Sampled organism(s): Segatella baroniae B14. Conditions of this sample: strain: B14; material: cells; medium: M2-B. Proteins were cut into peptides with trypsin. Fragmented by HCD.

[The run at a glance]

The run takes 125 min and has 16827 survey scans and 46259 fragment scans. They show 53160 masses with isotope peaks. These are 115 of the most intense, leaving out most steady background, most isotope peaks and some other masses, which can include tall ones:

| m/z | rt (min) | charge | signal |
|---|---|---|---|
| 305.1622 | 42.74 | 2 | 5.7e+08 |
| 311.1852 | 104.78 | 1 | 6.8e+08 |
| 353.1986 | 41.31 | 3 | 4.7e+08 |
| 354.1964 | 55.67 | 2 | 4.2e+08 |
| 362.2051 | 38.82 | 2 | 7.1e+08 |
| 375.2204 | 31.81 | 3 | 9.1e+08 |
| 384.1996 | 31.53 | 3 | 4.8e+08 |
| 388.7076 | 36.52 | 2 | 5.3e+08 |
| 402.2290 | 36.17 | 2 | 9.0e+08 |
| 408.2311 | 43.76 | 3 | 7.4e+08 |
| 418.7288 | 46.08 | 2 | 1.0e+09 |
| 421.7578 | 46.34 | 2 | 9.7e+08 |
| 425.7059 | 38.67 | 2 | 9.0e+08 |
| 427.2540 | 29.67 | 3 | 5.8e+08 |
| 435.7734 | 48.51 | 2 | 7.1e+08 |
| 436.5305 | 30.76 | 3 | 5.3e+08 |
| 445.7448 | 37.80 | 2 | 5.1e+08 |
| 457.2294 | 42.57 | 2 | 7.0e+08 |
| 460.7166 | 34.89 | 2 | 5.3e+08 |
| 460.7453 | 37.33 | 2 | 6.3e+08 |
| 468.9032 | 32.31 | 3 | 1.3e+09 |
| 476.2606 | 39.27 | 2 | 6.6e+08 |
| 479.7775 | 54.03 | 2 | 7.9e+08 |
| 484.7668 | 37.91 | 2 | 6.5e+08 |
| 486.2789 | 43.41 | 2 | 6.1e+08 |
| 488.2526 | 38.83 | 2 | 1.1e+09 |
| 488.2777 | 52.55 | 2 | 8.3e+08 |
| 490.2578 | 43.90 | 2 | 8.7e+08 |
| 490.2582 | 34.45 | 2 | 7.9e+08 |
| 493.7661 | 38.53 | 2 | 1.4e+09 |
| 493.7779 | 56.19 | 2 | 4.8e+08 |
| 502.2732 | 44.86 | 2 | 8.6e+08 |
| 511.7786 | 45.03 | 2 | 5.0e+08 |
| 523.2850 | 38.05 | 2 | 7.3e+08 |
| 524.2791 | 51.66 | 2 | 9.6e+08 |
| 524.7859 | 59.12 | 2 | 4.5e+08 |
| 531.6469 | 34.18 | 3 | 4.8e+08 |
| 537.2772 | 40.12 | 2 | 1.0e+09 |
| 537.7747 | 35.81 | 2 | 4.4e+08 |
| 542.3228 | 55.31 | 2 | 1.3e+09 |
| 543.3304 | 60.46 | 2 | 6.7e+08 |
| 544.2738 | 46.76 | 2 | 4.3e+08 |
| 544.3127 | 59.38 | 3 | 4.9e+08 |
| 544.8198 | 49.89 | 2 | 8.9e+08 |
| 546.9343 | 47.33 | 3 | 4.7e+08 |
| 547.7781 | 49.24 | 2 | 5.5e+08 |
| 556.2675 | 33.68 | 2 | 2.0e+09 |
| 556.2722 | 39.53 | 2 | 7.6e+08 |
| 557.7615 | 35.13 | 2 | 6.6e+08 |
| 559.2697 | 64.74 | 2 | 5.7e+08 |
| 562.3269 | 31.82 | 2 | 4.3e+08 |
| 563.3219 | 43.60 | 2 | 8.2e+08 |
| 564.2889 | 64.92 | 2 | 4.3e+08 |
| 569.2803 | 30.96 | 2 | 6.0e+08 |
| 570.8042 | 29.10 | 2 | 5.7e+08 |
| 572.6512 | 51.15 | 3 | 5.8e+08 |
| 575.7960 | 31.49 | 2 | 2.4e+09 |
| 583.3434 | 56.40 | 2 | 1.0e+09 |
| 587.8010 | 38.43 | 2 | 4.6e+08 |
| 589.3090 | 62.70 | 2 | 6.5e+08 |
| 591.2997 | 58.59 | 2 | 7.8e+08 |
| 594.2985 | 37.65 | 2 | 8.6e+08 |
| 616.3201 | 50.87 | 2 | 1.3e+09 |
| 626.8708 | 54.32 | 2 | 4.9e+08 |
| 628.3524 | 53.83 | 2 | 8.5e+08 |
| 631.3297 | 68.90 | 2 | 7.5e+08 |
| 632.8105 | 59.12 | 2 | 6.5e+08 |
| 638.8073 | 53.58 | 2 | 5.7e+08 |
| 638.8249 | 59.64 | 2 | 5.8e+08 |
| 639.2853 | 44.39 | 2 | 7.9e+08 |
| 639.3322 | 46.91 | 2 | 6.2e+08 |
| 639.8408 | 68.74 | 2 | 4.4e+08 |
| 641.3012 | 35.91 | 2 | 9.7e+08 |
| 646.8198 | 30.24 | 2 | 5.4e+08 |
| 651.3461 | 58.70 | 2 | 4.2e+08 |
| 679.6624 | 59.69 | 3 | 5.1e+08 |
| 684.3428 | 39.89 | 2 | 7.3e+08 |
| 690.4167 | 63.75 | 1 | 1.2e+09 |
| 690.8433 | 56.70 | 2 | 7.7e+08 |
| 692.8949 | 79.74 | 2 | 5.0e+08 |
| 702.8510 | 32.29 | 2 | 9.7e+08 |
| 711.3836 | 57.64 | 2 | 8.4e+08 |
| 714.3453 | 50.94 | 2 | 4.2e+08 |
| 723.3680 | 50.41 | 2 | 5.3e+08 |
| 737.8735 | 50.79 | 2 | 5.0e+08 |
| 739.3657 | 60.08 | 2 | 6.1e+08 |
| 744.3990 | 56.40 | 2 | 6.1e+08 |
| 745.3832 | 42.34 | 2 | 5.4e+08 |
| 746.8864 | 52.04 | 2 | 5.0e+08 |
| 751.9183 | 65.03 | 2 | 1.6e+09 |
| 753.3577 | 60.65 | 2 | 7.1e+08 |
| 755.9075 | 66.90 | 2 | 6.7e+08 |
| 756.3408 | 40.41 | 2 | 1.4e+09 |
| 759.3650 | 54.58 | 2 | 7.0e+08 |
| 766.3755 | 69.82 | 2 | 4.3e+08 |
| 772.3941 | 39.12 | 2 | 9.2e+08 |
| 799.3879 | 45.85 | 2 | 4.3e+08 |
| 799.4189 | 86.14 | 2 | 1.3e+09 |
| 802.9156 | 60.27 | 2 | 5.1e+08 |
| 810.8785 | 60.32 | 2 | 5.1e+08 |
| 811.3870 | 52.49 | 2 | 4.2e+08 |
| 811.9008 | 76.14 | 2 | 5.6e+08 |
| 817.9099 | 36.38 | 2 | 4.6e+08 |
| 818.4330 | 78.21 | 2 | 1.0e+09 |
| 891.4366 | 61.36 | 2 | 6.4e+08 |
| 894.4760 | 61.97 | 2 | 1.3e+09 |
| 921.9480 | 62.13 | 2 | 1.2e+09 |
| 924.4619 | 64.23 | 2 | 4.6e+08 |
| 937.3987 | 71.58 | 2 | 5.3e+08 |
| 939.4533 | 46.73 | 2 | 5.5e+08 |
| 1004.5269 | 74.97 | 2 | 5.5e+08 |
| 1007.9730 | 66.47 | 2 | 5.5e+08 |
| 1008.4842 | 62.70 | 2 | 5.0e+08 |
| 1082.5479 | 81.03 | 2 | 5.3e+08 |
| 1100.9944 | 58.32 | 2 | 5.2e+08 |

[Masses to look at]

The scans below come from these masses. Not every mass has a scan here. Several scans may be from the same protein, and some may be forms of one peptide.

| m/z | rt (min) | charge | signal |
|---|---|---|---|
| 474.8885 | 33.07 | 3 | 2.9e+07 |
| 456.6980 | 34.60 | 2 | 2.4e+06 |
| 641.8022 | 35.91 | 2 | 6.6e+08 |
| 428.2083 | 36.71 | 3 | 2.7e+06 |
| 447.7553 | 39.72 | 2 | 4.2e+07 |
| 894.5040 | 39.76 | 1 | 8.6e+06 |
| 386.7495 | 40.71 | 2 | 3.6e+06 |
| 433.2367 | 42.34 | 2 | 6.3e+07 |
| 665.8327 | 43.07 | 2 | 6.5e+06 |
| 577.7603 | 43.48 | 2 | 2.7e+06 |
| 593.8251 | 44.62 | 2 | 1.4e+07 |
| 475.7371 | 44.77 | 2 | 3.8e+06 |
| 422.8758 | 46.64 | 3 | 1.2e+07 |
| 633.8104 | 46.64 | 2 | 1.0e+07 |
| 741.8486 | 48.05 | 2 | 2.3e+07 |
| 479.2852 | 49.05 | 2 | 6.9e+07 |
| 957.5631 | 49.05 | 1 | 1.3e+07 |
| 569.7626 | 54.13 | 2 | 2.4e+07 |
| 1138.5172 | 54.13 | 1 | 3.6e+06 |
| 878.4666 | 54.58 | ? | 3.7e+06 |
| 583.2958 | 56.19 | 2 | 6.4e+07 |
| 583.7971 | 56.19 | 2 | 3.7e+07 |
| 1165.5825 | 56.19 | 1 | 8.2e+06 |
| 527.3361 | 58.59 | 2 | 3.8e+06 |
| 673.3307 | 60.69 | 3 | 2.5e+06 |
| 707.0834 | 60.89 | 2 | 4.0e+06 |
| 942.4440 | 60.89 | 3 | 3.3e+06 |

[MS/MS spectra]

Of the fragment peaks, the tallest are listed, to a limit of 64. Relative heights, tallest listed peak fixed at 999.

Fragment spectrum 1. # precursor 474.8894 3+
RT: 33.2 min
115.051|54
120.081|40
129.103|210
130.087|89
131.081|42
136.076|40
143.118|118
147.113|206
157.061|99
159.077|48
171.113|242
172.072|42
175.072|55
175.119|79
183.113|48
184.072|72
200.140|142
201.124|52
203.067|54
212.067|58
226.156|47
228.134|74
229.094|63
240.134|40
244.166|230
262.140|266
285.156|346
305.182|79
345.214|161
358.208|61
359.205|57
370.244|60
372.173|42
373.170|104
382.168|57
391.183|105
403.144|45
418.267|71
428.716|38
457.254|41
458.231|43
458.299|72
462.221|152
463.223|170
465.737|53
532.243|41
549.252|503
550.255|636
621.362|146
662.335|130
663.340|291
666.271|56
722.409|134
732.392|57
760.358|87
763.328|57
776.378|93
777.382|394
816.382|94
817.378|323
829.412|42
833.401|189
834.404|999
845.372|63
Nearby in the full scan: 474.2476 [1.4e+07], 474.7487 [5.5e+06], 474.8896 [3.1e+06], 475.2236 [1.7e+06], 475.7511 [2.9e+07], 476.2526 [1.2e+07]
Ranking: no reliable match
Part of the spectrum fits: LGNLSAEDK (2+, m/z 473.75): 147.113 [y(1)], 171.113 [b(2)], 262.140 [y(2)], 285.156 [b(3)], 391.183 [y(3)], 462.221 [y(4)], 549.252 [y(5)], 662.335 [y(6)], 776.378 [y(7)], 833.401 [y(8)]

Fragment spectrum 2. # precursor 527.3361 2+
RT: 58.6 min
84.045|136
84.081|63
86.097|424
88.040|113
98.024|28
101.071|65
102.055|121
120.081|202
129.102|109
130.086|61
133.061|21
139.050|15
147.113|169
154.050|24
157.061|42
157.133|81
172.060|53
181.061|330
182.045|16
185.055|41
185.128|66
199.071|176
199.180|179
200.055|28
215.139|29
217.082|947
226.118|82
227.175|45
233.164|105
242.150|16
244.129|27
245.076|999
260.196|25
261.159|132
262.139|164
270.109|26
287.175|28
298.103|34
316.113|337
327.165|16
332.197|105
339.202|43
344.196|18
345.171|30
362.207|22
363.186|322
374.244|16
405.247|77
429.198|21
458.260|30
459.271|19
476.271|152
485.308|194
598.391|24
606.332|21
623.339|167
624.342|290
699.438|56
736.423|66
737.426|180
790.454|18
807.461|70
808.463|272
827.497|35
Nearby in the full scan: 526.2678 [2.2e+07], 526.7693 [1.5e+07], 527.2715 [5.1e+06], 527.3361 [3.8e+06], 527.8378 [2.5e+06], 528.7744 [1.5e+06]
Ranking: {"LLQTLPQIK": 0.99}
Source protein: Methionine gamma-lyase (L-methioninase) (PBR_0759, D8DY28, Segatella baroniae)
Fragment matches: 84.045 [immonium Q-NH3], 84.081 [immonium K-NH3], 86.097 [immonium L/I], 101.071 [immonium Q], 129.102 [y(1)-H2O], 130.086 [y(1)-NH3], 147.113 [y(1)], 199.180 [a(2)], 227.175 [b(2)], 260.196 [y(2)], 405.247 [y(7)-H2O++], 485.308 [y(4)], 598.391 [y(5)], 699.438 [y(6)], 827.497 [y(7)]
Probable second peptide in the scan: DEALFLTDK (2+, m/z 526.27): 245.076 [b(2)], 262.139 [y(2)], 316.113 [b(3)], 363.186 [y(3)], 429.198 [b(4)], 476.271 [y(4)], 623.339 [y(5)], 736.423 [y(6)], 807.461 [y(7)]

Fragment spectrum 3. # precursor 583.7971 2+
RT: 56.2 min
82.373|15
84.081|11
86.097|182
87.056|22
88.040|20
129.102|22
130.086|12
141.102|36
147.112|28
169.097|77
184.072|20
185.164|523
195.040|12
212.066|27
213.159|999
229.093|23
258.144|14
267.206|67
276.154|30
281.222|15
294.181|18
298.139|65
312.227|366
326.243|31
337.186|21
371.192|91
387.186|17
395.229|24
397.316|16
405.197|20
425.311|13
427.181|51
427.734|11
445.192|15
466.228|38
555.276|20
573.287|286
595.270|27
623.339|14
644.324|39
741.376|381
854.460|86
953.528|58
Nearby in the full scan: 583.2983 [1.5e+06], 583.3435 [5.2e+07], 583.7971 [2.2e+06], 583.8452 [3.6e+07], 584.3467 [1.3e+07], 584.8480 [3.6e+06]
Ranking: {"NNNSLDITFK at M+1": 0.80}
Source protein: Aldose 1-epimerase (PBR_2553, D8DYQ8, Segatella baroniae), if the peptide is right
Fragment matches: 84.081 [immonium K-NH3], 86.097 [immonium L/I], 87.056 [a(1)], 88.040 [immonium D], 129.102 [y(1)-H2O], 130.086 [y(1)-NH3], 147.112 [y(1)], 212.066 [b(2)-NH3], 229.093 [b(2)], 294.181 [y(2)], 395.229 [y(3)], 623.339 [y(5)]

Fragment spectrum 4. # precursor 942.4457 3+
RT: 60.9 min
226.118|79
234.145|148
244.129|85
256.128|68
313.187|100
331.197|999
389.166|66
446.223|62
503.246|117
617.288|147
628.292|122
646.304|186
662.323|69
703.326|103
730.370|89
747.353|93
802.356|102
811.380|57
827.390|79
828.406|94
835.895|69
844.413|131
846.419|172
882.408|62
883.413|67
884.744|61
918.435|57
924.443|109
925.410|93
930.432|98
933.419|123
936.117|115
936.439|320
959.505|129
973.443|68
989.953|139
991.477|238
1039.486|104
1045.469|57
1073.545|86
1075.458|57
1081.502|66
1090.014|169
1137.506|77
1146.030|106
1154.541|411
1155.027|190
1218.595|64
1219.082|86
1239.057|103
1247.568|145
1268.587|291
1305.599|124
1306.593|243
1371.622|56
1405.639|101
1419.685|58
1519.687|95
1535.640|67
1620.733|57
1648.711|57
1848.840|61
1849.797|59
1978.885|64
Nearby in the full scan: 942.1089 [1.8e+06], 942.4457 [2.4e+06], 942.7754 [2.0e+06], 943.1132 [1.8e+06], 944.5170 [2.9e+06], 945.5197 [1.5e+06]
Ranking: {"ATTDKETVINMTNHNYFNLNGDPSK at M+1": 0.99}
Source protein: Aldose 1-epimerase (PBR_2553, D8DYQ8, Segatella baroniae)
Fragment matches: 234.145 [y(2)], 244.129 [DK internal], 256.128 [b(3)-H2O], 313.187 [y(3)-H2O], 331.197 [y(3)], 389.166 [b(4)], 446.223 [y(4)], 503.246 [y(5)], 617.288 [y(6)], 628.292 [b(6)-H2O], 646.304 [b(6)], 703.326 [y(12)++], 730.370 [y(7)], 747.353 [b(7)], 802.356 [y(14)-NH3++], 827.390 [y(8)-NH3], 828.406 [b(8)-H2O], 835.895 [b(15)++], 844.413 [y(8)], 846.419 [b(8)], 884.744 [y(23)+++], 918.435 [y(24)+++], 933.419 [y(16)++], 936.117 [precursor-H2O+++], 936.439 [precursor-NH3+++], 959.505 [b(9)], 989.953 [y(17)++], 991.477 [y(9)], 1039.486 [y(18)++], 1073.545 [b(10)], 1081.502 [y(19)-NH3++], 1090.014 [y(19)++], 1137.506 [y(10)-NH3], 1146.030 [y(20)-NH3++], 1154.541 [y(10)], 1218.595 [y(21)++], 1239.057 [b(22)-NH3++], 1247.568 [b(22)++], 1268.587 [y(11)], 1405.639 [y(12)], 1419.685 [b(13)], 1519.687 [y(13)], 1620.733 [y(14)], 1978.885 [y(17)]

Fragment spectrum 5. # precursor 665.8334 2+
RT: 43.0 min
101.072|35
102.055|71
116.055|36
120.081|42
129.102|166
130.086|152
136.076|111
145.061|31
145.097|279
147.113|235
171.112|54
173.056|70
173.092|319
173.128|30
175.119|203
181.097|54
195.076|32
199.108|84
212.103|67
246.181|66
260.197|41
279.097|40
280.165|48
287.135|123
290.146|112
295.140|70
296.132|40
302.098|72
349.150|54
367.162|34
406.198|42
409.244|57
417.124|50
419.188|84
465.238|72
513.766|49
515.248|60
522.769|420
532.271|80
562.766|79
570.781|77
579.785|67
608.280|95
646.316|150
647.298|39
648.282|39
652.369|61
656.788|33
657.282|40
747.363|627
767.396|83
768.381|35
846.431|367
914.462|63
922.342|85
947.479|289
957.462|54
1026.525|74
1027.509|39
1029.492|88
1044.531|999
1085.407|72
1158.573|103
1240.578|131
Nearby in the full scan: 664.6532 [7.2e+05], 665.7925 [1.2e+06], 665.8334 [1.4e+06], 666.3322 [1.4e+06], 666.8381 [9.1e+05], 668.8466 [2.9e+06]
Ranking: {"TANPTVTNLEDR": 0.99}
Source protein: Methionine gamma-lyase (L-methioninase) (PBR_0759, D8DY28, Segatella baroniae)
Fragment matches: 102.055 [immonium E], 145.097 [a(2)], 171.112 [PT-CO internal], 173.092 [b(2)], 175.119 [y(1)], 181.097 [PT-H2O internal], 199.108 [PT internal], 212.103 [NP internal], 287.135 [b(3)], 290.146 [y(2)], 367.162 [b(4)-NH3], 419.188 [y(3)], 465.238 [y(8)-H2O++], 513.766 [y(9)-H2O++], 515.248 [y(4)-NH3], 522.769 [y(9)++], 532.271 [y(4)], 570.781 [y(10)-H2O++], 579.785 [y(10)++], 646.316 [y(5)], 747.363 [y(6)], 846.431 [y(7)], 947.479 [y(8)], 1026.525 [y(9)-H2O], 1027.509 [y(9)-NH3], 1044.531 [y(9)], 1158.573 [y(10)]
Probable second peptide in the scan: DGEDFDKDYVK (2+, m/z 665.79): 147.113 [y(1)], 173.056 [b(2)], 246.181 [y(2)], 302.098 [b(3)], 409.244 [y(3)], 417.124 [b(4)], 652.369 [y(5)], 767.396 [y(6)], 914.462 [y(7)], 922.342 [b(8)], 1029.492 [y(8)], 1085.407 [b(9)]

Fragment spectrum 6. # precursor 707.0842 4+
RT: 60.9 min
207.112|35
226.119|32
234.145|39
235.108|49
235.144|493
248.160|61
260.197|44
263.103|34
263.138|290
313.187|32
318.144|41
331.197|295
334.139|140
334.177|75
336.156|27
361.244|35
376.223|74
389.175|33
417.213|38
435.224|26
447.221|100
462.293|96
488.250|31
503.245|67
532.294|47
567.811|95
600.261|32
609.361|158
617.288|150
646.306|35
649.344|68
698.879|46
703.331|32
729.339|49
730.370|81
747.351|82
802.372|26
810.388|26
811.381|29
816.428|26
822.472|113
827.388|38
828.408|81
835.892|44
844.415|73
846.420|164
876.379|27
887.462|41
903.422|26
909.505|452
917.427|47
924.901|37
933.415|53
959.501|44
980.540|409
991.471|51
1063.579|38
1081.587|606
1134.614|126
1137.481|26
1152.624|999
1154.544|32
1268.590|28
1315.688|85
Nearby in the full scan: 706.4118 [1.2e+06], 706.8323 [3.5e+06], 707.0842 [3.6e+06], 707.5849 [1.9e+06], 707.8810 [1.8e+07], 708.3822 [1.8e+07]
Ranking: {"ATTDKETVINMTNHNYFNLNGDPSK at M+1": 0.99}
Source protein: Aldose 1-epimerase (PBR_2553, D8DYQ8, Segatella baroniae)
Fragment matches: 234.145 [y(2)], 313.187 [y(3)-H2O], 331.197 [y(3)], 503.245 [y(5)], 600.261 [y(6)-NH3], 617.288 [y(6)], 646.306 [b(6)], 703.331 [y(12)++], 729.339 [b(7)-H2O], 730.370 [y(7)], 747.351 [b(7)], 827.388 [y(8)-NH3], 828.408 [b(8)-H2O], 835.892 [b(15)++], 844.415 [y(8)], 846.420 [b(8)], 917.427 [b(16)++], 924.901 [y(16)-NH3++], 933.415 [y(16)++], 959.501 [b(9)], 1154.544 [y(10)], 1268.590 [y(11)]

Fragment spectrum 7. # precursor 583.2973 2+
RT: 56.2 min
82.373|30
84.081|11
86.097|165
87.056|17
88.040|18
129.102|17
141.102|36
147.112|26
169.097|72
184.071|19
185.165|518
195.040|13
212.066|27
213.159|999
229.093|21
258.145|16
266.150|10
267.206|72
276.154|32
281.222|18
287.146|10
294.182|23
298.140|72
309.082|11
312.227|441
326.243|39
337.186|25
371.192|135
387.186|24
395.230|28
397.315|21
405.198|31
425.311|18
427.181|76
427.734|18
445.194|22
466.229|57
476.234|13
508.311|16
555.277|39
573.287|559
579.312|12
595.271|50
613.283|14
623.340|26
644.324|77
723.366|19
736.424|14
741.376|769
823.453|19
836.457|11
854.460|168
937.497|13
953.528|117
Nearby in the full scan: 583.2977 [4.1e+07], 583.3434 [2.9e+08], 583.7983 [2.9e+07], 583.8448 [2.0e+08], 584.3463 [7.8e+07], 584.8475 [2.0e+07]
Ranking: {"NNNSLDITFK": 0.90}
Source protein: Aldose 1-epimerase (PBR_2553, D8DYQ8, Segatella baroniae)
Fragment matches: 84.081 [immonium K-NH3], 86.097 [immonium L/I], 87.056 [a(1)], 88.040 [immonium D], 129.102 [y(1)-H2O], 147.112 [y(1)], 212.066 [b(2)-NH3], 229.093 [b(2)], 294.182 [y(2)], 395.230 [y(3)], 508.311 [y(4)], 623.340 [y(5)], 736.424 [y(6)], 823.453 [y(7)], 937.497 [y(8)]
Probable second peptide in the scan: VLVLPAPAEEK (2+, m/z 583.34): 213.159 [b(2)], 276.154 [y(2)], 312.227 [b(3)], 405.198 [y(3)], 425.311 [b(4)], 476.234 [y(4)], 573.287 [y(5)], 644.324 [y(6)], 741.376 [y(7)], 854.460 [y(8)], 953.528 [y(9)]

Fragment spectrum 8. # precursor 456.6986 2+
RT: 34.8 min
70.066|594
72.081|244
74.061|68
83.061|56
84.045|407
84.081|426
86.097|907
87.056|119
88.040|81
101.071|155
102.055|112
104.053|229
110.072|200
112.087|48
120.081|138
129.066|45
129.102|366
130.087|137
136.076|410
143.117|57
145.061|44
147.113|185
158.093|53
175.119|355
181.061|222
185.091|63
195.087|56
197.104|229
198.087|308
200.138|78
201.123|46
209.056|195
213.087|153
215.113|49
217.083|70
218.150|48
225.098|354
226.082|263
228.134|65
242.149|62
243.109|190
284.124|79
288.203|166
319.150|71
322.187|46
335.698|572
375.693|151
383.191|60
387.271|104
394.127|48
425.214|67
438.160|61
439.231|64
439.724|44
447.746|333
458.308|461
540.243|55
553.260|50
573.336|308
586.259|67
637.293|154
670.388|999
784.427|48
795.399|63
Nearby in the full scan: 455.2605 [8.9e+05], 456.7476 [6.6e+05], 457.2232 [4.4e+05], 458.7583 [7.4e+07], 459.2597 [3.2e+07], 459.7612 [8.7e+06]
Ranking: {"SGMPDYSR": 0.98}
Source protein: Methionine gamma-lyase (L-methioninase) (PBR_0759, D8DY28, Segatella baroniae)
Fragment matches: 70.066 [immonium P], 88.040 [immonium D], 104.053 [immonium M], 112.087 [immonium R-NH3], 136.076 [immonium Y], 145.061 [b(2)], 158.093 [y(1)-NH3], 175.119 [y(1)], 319.150 [y(5)++], 425.214 [y(3)], 540.243 [y(4)], 637.293 [y(5)]
Probable second peptide in the scan: QNPDAVIR (2+, m/z 456.75): 243.109 [b(2)], 288.203 [y(2)], 387.271 [y(3)], 458.308 [y(4)], 573.336 [y(5)], 670.388 [y(6)], 784.427 [y(7)]

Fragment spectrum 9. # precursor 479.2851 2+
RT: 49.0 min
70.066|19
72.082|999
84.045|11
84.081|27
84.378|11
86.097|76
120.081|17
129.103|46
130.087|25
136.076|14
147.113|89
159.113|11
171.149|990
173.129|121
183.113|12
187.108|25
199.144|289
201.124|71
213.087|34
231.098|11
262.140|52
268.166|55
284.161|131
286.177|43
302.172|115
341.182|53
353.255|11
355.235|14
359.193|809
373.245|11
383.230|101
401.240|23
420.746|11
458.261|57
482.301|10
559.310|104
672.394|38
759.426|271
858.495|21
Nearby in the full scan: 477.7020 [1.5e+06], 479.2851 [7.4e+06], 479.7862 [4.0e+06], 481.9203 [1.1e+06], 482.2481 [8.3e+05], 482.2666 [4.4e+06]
Ranking: {"VVSITVPDK": 0.99}
Source protein: Aldose 1-epimerase (PBR_2553, D8DYQ8, Segatella baroniae)
Fragment matches: 70.066 [immonium P], 72.082 [immonium V], 84.081 [immonium K-NH3], 86.097 [immonium L/I], 129.103 [y(1)-H2O], 130.087 [y(1)-NH3], 147.113 [y(1)], 159.113 [VS-CO internal], 171.149 [a(2)], 173.129 [SI-CO internal], 183.113 [SI-H2O internal], 187.108 [VS internal], 199.144 [b(2)], 201.124 [SI internal], 213.087 [PD internal], 262.140 [y(2)], 268.166 [b(3)-H2O], 284.161 [SIT-H2O internal], 286.177 [b(3)], 302.172 [SIT internal], 341.182 [y(3)-H2O], 359.193 [y(3)], 401.240 [VSIT internal], 420.746 [y(8)-H2O++], 458.261 [y(4)], 482.301 [b(5)-H2O], 559.310 [y(5)], 672.394 [y(6)], 759.426 [y(7)], 858.495 [y(8)]

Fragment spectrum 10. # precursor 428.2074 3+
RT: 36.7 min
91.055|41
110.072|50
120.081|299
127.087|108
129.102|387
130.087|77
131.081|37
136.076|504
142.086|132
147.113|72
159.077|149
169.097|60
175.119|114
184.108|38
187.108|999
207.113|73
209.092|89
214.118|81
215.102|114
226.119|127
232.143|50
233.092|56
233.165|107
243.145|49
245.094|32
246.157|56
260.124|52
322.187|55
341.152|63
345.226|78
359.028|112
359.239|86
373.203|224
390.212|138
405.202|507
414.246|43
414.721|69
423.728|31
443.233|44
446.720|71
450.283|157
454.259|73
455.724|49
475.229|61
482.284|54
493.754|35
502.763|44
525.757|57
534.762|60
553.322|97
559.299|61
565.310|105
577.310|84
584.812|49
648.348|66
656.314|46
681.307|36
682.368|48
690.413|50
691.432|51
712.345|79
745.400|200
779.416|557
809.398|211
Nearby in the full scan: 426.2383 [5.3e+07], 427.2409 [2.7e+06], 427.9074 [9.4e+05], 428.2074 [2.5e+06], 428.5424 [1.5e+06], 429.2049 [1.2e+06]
Ranking: {"DVTGTPM[Oxidation]DFRK": 0.99}
Source protein: Aldose 1-epimerase (PBR_2553, D8DYQ8, Segatella baroniae)
Fragment matches: 120.081 [immonium F], 129.102 [y(1)-H2O], 130.087 [y(1)-NH3], 147.113 [y(1)], 187.108 [a(2)], 215.102 [b(2)], 260.124 [TGT internal], 373.203 [y(6)-CH4SO++], 405.202 [y(6)++], 423.728 [y(7)-CH4SO++], 446.720 [y(7)-H2O++], 450.283 [y(3)], 455.724 [y(7)++], 475.229 [y(8)-H2O++], 502.763 [y(9)-CH4SO++], 525.757 [y(9)-H2O++], 534.762 [y(9)++], 565.310 [y(4)], 648.348 [y(5)-CH4SO], 712.345 [y(5)], 745.400 [y(6)-CH4SO], 809.398 [y(6)]
Probable second peptide in the scan: IFNKPEAHIGR (3+, m/z 427.91): 175.119 [y(1)], 232.143 [y(2)], 345.226 [y(3)], 482.284 [y(4)], 553.322 [y(5)], 682.368 [y(6)], 779.416 [y(7)]

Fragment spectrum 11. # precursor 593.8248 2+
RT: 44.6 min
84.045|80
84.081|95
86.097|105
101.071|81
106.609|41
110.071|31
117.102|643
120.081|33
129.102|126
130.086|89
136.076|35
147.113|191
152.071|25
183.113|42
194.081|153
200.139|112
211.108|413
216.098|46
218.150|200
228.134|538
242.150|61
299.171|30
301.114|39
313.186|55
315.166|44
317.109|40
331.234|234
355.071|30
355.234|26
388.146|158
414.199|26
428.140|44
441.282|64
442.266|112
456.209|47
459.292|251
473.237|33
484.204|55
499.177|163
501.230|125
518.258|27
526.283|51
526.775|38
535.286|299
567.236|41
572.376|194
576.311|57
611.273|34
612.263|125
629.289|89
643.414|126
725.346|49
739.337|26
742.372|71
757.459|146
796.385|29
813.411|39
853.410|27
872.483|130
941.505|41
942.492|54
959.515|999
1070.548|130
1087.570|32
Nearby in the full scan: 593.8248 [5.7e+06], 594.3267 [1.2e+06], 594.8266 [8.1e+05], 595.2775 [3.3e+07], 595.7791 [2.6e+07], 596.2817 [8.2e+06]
Ranking: {"VQSDNALQLAK": 0.99}
Source protein: Methionine gamma-lyase (L-methioninase) (PBR_0759, D8DY28, Segatella baroniae)
Fragment matches: 84.045 [immonium Q-NH3], 84.081 [immonium K-NH3], 86.097 [immonium L/I], 101.071 [immonium Q], 129.102 [y(1)-H2O], 130.086 [y(1)-NH3], 147.113 [y(1)], 200.139 [a(2)], 211.108 [b(2)-NH3], 216.098 [QS internal], 218.150 [y(2)], 228.134 [b(2)], 242.150 [LQ internal], 299.171 [NAL internal], 301.114 [DNA internal], 313.186 [ALQ internal], 315.166 [b(3)], 317.109 [SDN internal], 331.234 [y(3)], 355.234 [LQL internal], 388.146 [SDNA internal], 414.199 [DNAL internal], 441.282 [y(4)-H2O], 442.266 [y(4)-NH3], 459.292 [y(4)], 535.286 [y(10)-H2O++], 572.376 [y(5)], 643.414 [y(6)], 757.459 [y(7)], 872.483 [y(8)], 941.505 [y(9)-H2O], 942.492 [y(9)-NH3], 959.515 [y(9)], 1070.548 [y(10)-NH3], 1087.570 [y(10)]

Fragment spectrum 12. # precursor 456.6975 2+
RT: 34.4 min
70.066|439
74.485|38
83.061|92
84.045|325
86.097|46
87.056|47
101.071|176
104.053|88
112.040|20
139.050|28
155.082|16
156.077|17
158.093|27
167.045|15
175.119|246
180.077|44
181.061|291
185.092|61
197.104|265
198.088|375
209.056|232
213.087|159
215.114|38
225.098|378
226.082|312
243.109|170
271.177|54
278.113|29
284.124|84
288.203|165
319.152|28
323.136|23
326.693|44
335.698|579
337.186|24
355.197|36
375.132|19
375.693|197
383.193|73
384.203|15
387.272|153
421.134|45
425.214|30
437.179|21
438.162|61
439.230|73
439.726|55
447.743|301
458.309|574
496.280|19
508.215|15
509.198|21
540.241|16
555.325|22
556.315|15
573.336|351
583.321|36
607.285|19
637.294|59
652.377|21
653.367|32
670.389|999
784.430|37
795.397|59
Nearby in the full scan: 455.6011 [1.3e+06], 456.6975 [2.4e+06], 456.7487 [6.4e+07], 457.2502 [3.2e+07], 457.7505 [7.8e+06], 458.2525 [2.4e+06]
The same precursor as scan 8 and at about the same time. Recurring here: scan 8's y(1), y(3), y(4), y(5) and y(5)++.
Ranking: {"SGMPDYSR": 0.90}
Source protein: Methionine gamma-lyase (L-methioninase) (PBR_0759, D8DY28, Segatella baroniae)
Fragment matches: 70.066 [immonium P], 104.053 [immonium M], 158.093 [y(1)-NH3], 175.119 [y(1)], 319.152 [y(5)++], 425.214 [y(3)], 540.241 [y(4)], 637.294 [y(5)]
Probable second peptide in the scan: QNPDAVIR (2+, m/z 456.75): 243.109 [b(2)], 288.203 [y(2)], 387.272 [y(3)], 458.309 [y(4)], 573.336 [y(5)], 670.389 [y(6)], 784.430 [y(7)]

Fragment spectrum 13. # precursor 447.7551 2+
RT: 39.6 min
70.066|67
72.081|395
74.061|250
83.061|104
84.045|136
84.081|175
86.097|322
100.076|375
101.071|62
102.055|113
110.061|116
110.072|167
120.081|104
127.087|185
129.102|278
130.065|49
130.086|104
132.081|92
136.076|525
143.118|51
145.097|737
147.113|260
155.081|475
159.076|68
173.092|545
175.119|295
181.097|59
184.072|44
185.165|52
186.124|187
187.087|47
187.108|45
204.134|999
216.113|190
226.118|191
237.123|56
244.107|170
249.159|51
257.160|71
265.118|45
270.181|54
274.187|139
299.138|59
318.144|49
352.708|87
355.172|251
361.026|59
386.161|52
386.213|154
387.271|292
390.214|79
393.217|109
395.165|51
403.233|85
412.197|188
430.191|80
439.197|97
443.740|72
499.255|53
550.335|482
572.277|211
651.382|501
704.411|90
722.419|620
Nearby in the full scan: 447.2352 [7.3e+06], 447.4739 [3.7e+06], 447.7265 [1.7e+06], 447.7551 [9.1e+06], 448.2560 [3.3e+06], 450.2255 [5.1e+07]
Ranking: {"ATATYIVR": 0.99}
Source protein: Aldose 1-epimerase (PBR_2553, D8DYQ8, Segatella baroniae)
Fragment matches: 72.081 [immonium V], 74.061 [immonium T], 86.097 [immonium L/I], 136.076 [immonium Y], 145.097 [a(2)], 155.081 [b(2)-H2O], 173.092 [b(2)], 175.119 [y(1)], 226.118 [b(3)-H2O], 237.123 [TY-CO internal], 257.160 [y(2)-NH3], 265.118 [TY internal], 274.187 [y(2)], 352.708 [y(6)-H2O++], 387.271 [y(3)], 403.233 [y(7)-H2O++], 550.335 [y(4)], 651.382 [y(5)], 704.411 [y(6)-H2O], 722.419 [y(6)]

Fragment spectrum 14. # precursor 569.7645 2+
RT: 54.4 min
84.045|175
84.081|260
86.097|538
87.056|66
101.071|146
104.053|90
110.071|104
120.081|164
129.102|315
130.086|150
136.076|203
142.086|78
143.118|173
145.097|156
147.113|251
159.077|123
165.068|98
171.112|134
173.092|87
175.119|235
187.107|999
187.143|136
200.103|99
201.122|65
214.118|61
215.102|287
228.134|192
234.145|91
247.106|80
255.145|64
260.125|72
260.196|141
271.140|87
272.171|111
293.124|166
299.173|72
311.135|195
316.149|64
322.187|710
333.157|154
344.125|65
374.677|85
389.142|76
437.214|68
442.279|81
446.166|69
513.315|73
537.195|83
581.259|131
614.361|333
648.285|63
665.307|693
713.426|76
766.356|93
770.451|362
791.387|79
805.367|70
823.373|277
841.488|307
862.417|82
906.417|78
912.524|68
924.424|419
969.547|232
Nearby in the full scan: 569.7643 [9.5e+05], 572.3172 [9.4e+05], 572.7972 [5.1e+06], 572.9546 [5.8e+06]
Compared with scan 10, this peptide measures about 144.09 Da lighter. The peaks in common include scan 10's b(2). Moved by the same mass, divided by the ion's charge: scan 10's y(6) to 665.307 (y(5) here), y(6)++ to 333.157 (y(5)++ here).
Ranking: {"DVTGTPMDFR": 0.99}
Source protein: Aldose 1-epimerase (PBR_2553, D8DYQ8, Segatella baroniae)
Fragment matches: 104.053 [immonium M], 120.081 [immonium F], 159.077 [TG internal], 175.119 [y(1)], 187.107 [a(2)], 201.122 [VT internal], 215.102 [b(2)], 260.125 [TGT internal], 316.149 [b(3)], 322.187 [y(2)], 333.157 [y(5)++], 344.125 [PMD internal], 374.677 [y(6)-H2O++], 437.214 [y(3)], 648.285 [y(5)-NH3], 665.307 [y(5)], 766.356 [y(6)], 805.367 [y(7)-H2O], 823.373 [y(7)], 906.417 [y(8)-H2O], 924.424 [y(8)]

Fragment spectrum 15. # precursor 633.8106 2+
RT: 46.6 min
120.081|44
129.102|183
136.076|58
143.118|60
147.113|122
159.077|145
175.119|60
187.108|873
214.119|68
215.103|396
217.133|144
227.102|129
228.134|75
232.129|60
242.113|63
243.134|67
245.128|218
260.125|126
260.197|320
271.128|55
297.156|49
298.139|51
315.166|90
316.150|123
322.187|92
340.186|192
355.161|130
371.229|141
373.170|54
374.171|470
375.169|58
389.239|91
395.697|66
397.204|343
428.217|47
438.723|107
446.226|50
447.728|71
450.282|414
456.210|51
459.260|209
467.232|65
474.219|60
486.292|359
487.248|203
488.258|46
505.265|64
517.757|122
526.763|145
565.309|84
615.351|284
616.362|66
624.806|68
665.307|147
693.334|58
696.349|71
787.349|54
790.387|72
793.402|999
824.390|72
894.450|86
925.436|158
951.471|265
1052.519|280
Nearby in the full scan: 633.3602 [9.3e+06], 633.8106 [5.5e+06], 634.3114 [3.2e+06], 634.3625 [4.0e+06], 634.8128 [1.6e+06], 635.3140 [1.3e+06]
Against scan 10, the neutral mass is about 15.99 Da lighter. The peaks in common include scan 10's b(2), y(1), y(3) and y(4). Moved by the same mass, divided by the ion's charge: that scan's y(5) to 696.349, y(6) to 793.402, y(6)++ to 397.204, y(7)++ to 447.728, y(9)++ to 526.763.
Ranking: {"DVTGTPMDFRK": 0.99}
Source protein: Aldose 1-epimerase (PBR_2553, D8DYQ8, Segatella baroniae)
Fragment matches: 120.081 [immonium F], 129.102 [y(1)-H2O], 147.113 [y(1)], 159.077 [TG internal], 187.108 [a(2)], 215.103 [b(2)], 242.113 [TGT-H2O internal], 260.125 [TGT internal], 298.139 [b(3)-H2O], 316.150 [b(3)], 355.161 [b(4)-H2O], 373.170 [b(4)], 397.204 [y(6)++], 438.723 [y(7)-H2O++], 446.226 [a(5)], 447.728 [y(7)++], 450.282 [y(3)], 456.210 [b(5)-H2O], 467.232 [y(8)-H2O++], 474.219 [b(5)], 517.757 [y(9)-H2O++], 526.763 [y(9)++], 565.309 [y(4)], 624.806 [precursor-H2O++], 696.349 [y(5)], 793.402 [y(6)], 894.450 [y(7)], 951.471 [y(8)], 1052.519 [y(9)]

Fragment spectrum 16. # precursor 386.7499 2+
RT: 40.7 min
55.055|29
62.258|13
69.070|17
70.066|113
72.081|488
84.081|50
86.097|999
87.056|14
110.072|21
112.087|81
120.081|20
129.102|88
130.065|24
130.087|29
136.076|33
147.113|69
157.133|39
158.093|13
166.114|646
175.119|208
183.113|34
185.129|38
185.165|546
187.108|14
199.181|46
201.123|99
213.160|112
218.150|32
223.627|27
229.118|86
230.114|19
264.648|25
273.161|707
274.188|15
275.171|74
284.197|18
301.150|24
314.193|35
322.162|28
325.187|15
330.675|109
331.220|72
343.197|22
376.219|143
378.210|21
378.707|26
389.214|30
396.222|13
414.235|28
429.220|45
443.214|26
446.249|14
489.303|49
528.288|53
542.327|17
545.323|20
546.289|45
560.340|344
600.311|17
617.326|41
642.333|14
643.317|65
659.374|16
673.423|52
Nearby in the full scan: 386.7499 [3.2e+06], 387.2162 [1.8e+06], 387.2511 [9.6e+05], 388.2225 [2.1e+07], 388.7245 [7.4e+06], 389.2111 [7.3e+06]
Ranking: {"VIALTGAK": 0.99}
Source protein: Methionine gamma-lyase (L-methioninase) (PBR_0759, D8DY28, Segatella baroniae)
Fragment matches: 72.081 [immonium V], 84.081 [immonium K-NH3], 86.097 [immonium L/I], 129.102 [y(1)-H2O], 130.087 [y(1)-NH3], 147.113 [y(1)], 157.133 [IA-CO internal], 185.129 [IA internal], 185.165 [a(2)], 201.123 [y(2)-NH3], 213.160 [b(2)], 218.150 [y(2)], 230.114 [TGA internal], 275.171 [y(3)], 284.197 [b(3)], 343.197 [ALTG internal], 376.219 [y(4)], 489.303 [y(5)], 542.327 [y(6)-H2O], 560.340 [y(6)], 673.423 [y(7)]

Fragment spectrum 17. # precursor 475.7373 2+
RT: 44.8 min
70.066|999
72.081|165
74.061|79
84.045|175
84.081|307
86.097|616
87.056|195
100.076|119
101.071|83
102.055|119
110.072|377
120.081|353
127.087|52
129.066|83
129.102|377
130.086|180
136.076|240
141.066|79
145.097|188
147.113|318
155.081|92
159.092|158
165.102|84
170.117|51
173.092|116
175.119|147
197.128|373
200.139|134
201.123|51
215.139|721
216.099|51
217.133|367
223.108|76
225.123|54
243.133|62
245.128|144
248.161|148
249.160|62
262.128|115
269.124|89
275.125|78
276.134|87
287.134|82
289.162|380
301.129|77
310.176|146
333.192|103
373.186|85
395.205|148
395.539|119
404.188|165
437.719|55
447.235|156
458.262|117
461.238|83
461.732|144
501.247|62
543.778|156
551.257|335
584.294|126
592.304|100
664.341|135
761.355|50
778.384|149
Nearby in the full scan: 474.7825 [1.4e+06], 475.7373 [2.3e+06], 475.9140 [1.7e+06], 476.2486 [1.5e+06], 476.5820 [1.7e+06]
Ranking: {"ATNLFDNR": 0.99}
Source protein: Methionine gamma-lyase (L-methioninase) (PBR_0759, D8DY28, Segatella baroniae)
Fragment matches: 74.061 [immonium T], 86.097 [immonium L/I], 87.056 [immonium N], 120.081 [immonium F], 145.097 [a(2)], 155.081 [b(2)-H2O], 173.092 [b(2)], 175.119 [y(1)], 269.124 [b(3)-H2O], 276.134 [y(4)++], 287.134 [b(3)], 289.162 [y(2)], 404.188 [y(3)], 551.257 [y(4)], 664.341 [y(5)], 761.355 [y(6)-NH3], 778.384 [y(6)]

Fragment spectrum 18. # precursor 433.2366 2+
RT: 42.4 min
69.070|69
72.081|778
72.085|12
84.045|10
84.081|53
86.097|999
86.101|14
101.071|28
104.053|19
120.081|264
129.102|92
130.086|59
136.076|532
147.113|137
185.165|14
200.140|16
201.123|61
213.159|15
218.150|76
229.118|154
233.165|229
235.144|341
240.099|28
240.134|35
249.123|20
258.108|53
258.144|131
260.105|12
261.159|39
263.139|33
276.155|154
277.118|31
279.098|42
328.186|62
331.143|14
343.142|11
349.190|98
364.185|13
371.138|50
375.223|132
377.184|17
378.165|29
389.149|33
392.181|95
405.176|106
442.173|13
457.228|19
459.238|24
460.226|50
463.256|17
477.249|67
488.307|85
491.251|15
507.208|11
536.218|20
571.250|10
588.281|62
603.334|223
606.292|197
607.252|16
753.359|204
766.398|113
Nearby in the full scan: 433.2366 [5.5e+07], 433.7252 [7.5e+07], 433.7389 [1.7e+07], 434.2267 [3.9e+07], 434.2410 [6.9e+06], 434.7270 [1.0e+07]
Ranking: {"VYDIVEK": 0.99}
Source protein: Aldose 1-epimerase (PBR_2553, D8DYQ8, Segatella baroniae)
Fragment matches: 72.081 [immonium V], 84.045 [immonium E-H2O], 84.081 [immonium K-NH3], 86.097 [immonium L/I], 129.102 [y(1)-H2O], 130.086 [y(1)-NH3], 136.076 [immonium Y], 147.113 [y(1)], 185.165 [IV-CO internal], 201.123 [DI-CO internal], 213.159 [IV internal], 229.118 [DI internal], 235.144 [a(2)], 258.144 [y(2)-H2O], 263.139 [b(2)], 276.155 [y(2)], 279.098 [YD internal], 328.186 [DIV internal], 375.223 [y(3)], 378.165 [b(3)], 392.181 [YDI internal], 457.228 [DIVE internal], 463.256 [a(4)], 488.307 [y(4)], 491.251 [b(4)], 603.334 [y(5)], 766.398 [y(6)]
Probable second peptide in the scan: IFEQMAK (2+, m/z 433.72): 218.150 [y(2)], 261.159 [b(2)], 349.190 [y(3)], 477.249 [y(4)], 606.292 [y(5)], 753.359 [y(6)]

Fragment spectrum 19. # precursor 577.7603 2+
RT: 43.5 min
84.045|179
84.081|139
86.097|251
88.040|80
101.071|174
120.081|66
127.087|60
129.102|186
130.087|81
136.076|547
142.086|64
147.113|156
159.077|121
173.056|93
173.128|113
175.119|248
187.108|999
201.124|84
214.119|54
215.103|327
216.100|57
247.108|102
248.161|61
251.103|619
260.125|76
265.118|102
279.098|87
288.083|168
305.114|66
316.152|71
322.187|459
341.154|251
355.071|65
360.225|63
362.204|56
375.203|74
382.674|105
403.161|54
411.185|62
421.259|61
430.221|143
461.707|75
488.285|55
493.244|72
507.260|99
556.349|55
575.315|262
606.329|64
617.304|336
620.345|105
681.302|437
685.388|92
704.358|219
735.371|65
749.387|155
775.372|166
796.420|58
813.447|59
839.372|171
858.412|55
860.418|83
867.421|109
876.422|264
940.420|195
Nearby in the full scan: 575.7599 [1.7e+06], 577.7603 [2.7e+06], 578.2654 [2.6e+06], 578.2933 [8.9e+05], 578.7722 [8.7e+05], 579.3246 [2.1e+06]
Compared with scan 14, this peptide measures about 15.99 Da heavier. Shared peaks include that scan's b(2), b(3), y(1) and y(2). Shifted by that mass, divided by the ion's charge: scan 14's y(5) to 681.302, y(5)++ to 341.154, y(7) to 839.372, y(8) to 940.420.
Ranking: {"DVTGTPM[Oxidation]DFR": 0.99}
Source protein: Aldose 1-epimerase (PBR_2553, D8DYQ8, Segatella baroniae)
Fragment matches: 88.040 [a(1)], 120.081 [immonium F], 175.119 [y(1)], 187.108 [a(2)], 215.103 [b(2)], 260.125 [TGT internal], 316.152 [b(3)], 322.187 [y(2)], 341.154 [y(5)++], 382.674 [y(6)-H2O++], 411.185 [y(7)-H2O++], 461.707 [y(8)-H2O++], 617.304 [y(5)-CH4SO], 681.302 [y(5)], 775.372 [y(7)-CH4SO], 839.372 [y(7)], 876.422 [y(8)-CH4SO], 940.420 [y(8)]

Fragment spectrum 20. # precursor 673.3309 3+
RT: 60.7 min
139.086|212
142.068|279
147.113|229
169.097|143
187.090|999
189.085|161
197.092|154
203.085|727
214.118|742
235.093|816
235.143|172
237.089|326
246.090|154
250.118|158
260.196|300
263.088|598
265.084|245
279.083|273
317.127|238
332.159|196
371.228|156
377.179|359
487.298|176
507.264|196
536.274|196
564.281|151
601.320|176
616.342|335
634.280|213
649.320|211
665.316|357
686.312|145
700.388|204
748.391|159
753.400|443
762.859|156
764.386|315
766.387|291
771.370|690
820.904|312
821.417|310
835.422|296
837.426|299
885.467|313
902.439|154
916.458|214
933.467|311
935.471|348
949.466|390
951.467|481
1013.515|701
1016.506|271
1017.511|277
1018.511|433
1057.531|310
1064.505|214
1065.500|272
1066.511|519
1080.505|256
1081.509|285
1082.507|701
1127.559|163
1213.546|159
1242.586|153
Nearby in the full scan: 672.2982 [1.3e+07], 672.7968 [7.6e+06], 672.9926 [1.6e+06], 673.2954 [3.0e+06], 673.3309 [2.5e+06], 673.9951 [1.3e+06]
Ranking: {"VNYVGLEDNPYHELAQR at M+1": 0.99}
Source protein: Methionine gamma-lyase (L-methioninase) (PBR_0759, D8DY28, Segatella baroniae)
Fragment matches: 197.092 [b(2)-NH3], 214.118 [b(2)], 377.179 [b(3)], 487.298 [y(4)], 507.264 [y(8)++], 564.281 [y(9)++], 616.342 [y(5)], 686.312 [y(11)++], 753.400 [y(6)], 762.859 [y(13)-NH3++], 771.370 [y(13)++], 820.904 [y(14)++], 902.439 [y(15)++], 916.458 [y(7)], 1013.515 [y(8)], 1127.559 [y(9)], 1242.586 [y(10)]

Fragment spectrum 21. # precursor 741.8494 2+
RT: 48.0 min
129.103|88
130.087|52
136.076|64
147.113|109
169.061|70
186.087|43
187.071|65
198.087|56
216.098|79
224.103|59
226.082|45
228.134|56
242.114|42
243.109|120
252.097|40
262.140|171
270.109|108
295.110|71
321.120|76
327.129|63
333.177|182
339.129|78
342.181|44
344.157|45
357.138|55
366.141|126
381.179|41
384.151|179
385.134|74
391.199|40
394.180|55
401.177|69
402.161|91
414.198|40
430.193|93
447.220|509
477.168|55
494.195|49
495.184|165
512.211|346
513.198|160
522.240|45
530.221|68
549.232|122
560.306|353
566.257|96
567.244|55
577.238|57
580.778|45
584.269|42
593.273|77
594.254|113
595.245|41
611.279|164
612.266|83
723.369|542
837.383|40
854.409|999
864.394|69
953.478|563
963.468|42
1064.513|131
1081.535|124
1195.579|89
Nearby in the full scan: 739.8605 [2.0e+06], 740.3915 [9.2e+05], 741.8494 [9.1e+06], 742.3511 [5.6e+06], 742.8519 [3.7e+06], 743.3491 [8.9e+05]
Ranking: {"EGTNQVMYINADK": 0.99}
Source protein: Aldose 1-epimerase (PBR_2553, D8DYQ8, Segatella baroniae)
Fragment matches: 129.103 [y(1)-H2O], 130.087 [y(1)-NH3], 136.076 [immonium Y], 147.113 [y(1)], 169.061 [b(2)-H2O], 186.087 [NA internal], 187.071 [b(2)], 198.087 [TN-H2O internal], 216.098 [TN internal], 228.134 [QV internal], 243.109 [NQ internal], 262.140 [y(2)], 270.109 [b(3)-H2O], 295.110 [MY internal], 333.177 [y(3)], 342.181 [NQV internal], 344.157 [TNQ internal], 384.151 [b(4)-H2O], 385.134 [b(4)-NH3], 391.199 [YIN internal], 394.180 [VMY internal], 401.177 [GTNQ internal], 402.161 [b(4)], 414.198 [INAD internal], 430.193 [y(4)-NH3], 447.220 [y(4)], 512.211 [b(5)-H2O], 513.198 [b(5)-NH3], 522.240 [QVMY internal], 530.221 [b(5)], 560.306 [y(5)], 611.279 [b(6)-H2O], 612.266 [b(6)-NH3], 723.369 [y(6)], 837.383 [y(7)-NH3], 854.409 [y(7)], 953.478 [y(8)], 1064.513 [y(9)-NH3], 1081.535 [y(9)], 1195.579 [y(10)]

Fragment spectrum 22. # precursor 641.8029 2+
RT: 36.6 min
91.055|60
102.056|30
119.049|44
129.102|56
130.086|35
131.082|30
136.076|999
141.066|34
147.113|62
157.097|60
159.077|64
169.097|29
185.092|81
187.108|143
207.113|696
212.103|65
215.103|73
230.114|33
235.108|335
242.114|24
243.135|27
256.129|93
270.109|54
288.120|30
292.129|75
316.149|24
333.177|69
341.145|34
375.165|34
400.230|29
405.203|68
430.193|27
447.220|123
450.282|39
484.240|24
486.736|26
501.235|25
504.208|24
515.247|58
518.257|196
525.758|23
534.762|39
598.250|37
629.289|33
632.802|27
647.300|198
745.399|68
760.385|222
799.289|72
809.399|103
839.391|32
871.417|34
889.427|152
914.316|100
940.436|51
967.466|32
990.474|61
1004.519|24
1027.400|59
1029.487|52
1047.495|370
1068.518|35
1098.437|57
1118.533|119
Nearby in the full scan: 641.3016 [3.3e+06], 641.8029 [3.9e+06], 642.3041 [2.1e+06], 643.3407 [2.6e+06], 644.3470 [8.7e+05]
Ranking: {"YAGTELEANGEK at M+1": 0.90}
Source protein: Co-chaperonin GroES (groS, D8DZI5, Segatella baroniae)
Fragment matches: 102.056 [immonium E], 129.102 [y(1)-H2O], 130.086 [y(1)-NH3], 131.082 [GT-CO internal], 136.076 [immonium Y], 141.066 [GT-H2O internal], 147.113 [y(1)], 159.077 [GT internal], 207.113 [a(2)], 212.103 [AGT-H2O internal], 230.114 [AGT internal], 235.108 [b(2)], 243.135 [EL internal], 270.109 [GTE-H2O internal], 288.120 [GTE internal], 292.129 [b(3)], 316.149 [y(3)-NH3], 333.177 [y(3)], 375.165 [b(4)-H2O], 430.193 [y(4)-NH3], 447.220 [y(4)], 486.736 [y(9)-H2O++], 501.235 [y(5)-NH3], 504.208 [b(5)-H2O], 515.247 [y(10)-H2O++], 518.257 [y(5)], 629.289 [y(6)-H2O], 647.300 [y(6)], 760.385 [y(7)], 871.417 [y(8)-H2O], 889.427 [y(8)], 990.474 [y(9)], 1029.487 [y(10)-H2O], 1047.495 [y(10)], 1118.533 [y(11)]

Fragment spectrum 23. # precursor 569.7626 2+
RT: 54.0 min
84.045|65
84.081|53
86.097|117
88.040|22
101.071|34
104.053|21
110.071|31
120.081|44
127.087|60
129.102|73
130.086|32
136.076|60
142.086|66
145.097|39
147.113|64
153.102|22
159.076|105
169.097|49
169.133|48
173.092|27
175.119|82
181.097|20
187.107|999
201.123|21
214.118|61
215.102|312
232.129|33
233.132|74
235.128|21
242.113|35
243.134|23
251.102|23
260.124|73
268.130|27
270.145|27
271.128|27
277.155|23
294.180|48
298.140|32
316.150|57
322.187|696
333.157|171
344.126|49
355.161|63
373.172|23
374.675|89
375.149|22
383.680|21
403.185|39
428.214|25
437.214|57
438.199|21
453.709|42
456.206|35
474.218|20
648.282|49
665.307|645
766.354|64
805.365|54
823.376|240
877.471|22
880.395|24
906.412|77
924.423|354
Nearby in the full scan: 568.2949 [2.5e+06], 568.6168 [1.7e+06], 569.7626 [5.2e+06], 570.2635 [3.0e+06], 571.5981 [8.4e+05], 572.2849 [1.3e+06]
Same precursor as scan 14 and at about the same time. Recurring here: that scan's y(1), y(2), y(3), y(5), y(5)++, y(6), y(7) and y(8).
Ranking: {"DVTGTPMDFR": 0.99}
Source protein: Aldose 1-epimerase (PBR_2553, D8DYQ8, Segatella baroniae)
Fragment matches: 88.040 [a(1)], 104.053 [immonium M], 120.081 [immonium F], 159.076 [TG internal], 175.119 [y(1)], 187.107 [a(2)], 201.123 [VT internal], 215.102 [b(2)], 242.113 [TGT-H2O internal], 260.124 [TGT internal], 298.140 [b(3)-H2O], 316.150 [b(3)], 322.187 [y(2)], 333.157 [y(5)++], 344.126 [PMD internal], 355.161 [b(4)-H2O], 373.172 [b(4)], 374.675 [y(6)-H2O++], 383.680 [y(6)++], 403.185 [y(7)-H2O++], 437.214 [y(3)], 453.709 [y(8)-H2O++], 456.206 [b(5)-H2O], 474.218 [b(5)], 648.282 [y(5)-NH3], 665.307 [y(5)], 766.354 [y(6)], 805.365 [y(7)-H2O], 823.376 [y(7)], 906.412 [y(8)-H2O], 924.423 [y(8)]

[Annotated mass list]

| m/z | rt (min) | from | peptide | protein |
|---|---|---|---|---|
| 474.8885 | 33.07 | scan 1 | unknown | - |
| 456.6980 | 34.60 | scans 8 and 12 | SGMPDYSR | Methionine gamma-lyase (L-methioninase) (D8DY28) |
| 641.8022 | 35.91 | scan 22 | YAGTELEANGEK at M+1 | groS |
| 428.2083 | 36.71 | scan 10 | DVTGTPM[Oxidation]DFRK | Aldose 1-epimerase (D8DYQ8) |
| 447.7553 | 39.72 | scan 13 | ATATYIVR | Aldose 1-epimerase (D8DYQ8) |
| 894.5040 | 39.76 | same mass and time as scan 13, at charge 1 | ATATYIVR | Aldose 1-epimerase (D8DYQ8) |
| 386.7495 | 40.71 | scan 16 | VIALTGAK | Methionine gamma-lyase (L-methioninase) (D8DY28) |
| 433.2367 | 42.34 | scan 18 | VYDIVEK | Aldose 1-epimerase (D8DYQ8) |
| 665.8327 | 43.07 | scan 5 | TANPTVTNLEDR | Methionine gamma-lyase (L-methioninase) (D8DY28) |
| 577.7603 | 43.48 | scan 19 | DVTGTPM[Oxidation]DFR | Aldose 1-epimerase (D8DYQ8) |
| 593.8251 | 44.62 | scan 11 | VQSDNALQLAK | Methionine gamma-lyase (L-methioninase) (D8DY28) |
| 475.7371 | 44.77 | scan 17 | ATNLFDNR | Methionine gamma-lyase (L-methioninase) (D8DY28) |
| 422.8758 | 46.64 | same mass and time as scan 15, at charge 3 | DVTGTPMDFRK | Aldose 1-epimerase (D8DYQ8) |
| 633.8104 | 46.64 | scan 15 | DVTGTPMDFRK | Aldose 1-epimerase (D8DYQ8) |
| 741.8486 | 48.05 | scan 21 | EGTNQVMYINADK | Aldose 1-epimerase (D8DYQ8) |
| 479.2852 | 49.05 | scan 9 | VVSITVPDK | Aldose 1-epimerase (D8DYQ8) |
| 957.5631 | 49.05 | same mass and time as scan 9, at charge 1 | VVSITVPDK | Aldose 1-epimerase (D8DYQ8) |
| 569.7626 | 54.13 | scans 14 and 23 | DVTGTPMDFR | Aldose 1-epimerase (D8DYQ8) |
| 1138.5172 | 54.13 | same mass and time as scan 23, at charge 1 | DVTGTPMDFR | Aldose 1-epimerase (D8DYQ8) |
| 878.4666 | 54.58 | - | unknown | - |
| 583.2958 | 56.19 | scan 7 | NNNSLDITFK | Aldose 1-epimerase (D8DYQ8) |
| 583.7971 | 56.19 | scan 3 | NNNSLDITFK at M+1 (uncertain) | Aldose 1-epimerase (D8DYQ8), if the peptide is right |
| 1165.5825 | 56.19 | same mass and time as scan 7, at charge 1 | NNNSLDITFK | Aldose 1-epimerase (D8DYQ8) |
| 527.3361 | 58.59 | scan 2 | LLQTLPQIK | Methionine gamma-lyase (L-methioninase) (D8DY28) |
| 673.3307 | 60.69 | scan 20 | VNYVGLEDNPYHELAQR at M+1 | Methionine gamma-lyase (L-methioninase) (D8DY28) |
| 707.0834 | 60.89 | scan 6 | ATTDKETVINMTNHNYFNLNGDPSK at M+1 | Aldose 1-epimerase (D8DYQ8) |
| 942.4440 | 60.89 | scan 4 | ATTDKETVINMTNHNYFNLNGDPSK at M+1 | Aldose 1-epimerase (D8DYQ8) |

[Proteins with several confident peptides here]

- Scans 2, 5, 8, 11, 12, 16, 17 and 20: 7 peptides of Methionine gamma-lyase (L-methioninase) (PBR_0759, D8DY28, Segatella baroniae). These scans cover residues 66-93, 282-301, 303-319 and 352-359 of its 410 residues.
- Scans 4, 6, 7, 9, 10, 13, 14, 15, 18, 19, 21 and 23: 8 peptides of Aldose 1-epimerase (PBR_2553, D8DYQ8, Segatella baroniae). These scans cover residues 70-78, 151-157, 181-236 and 252-262 of its 397 residues. Scan 3 may belong here too.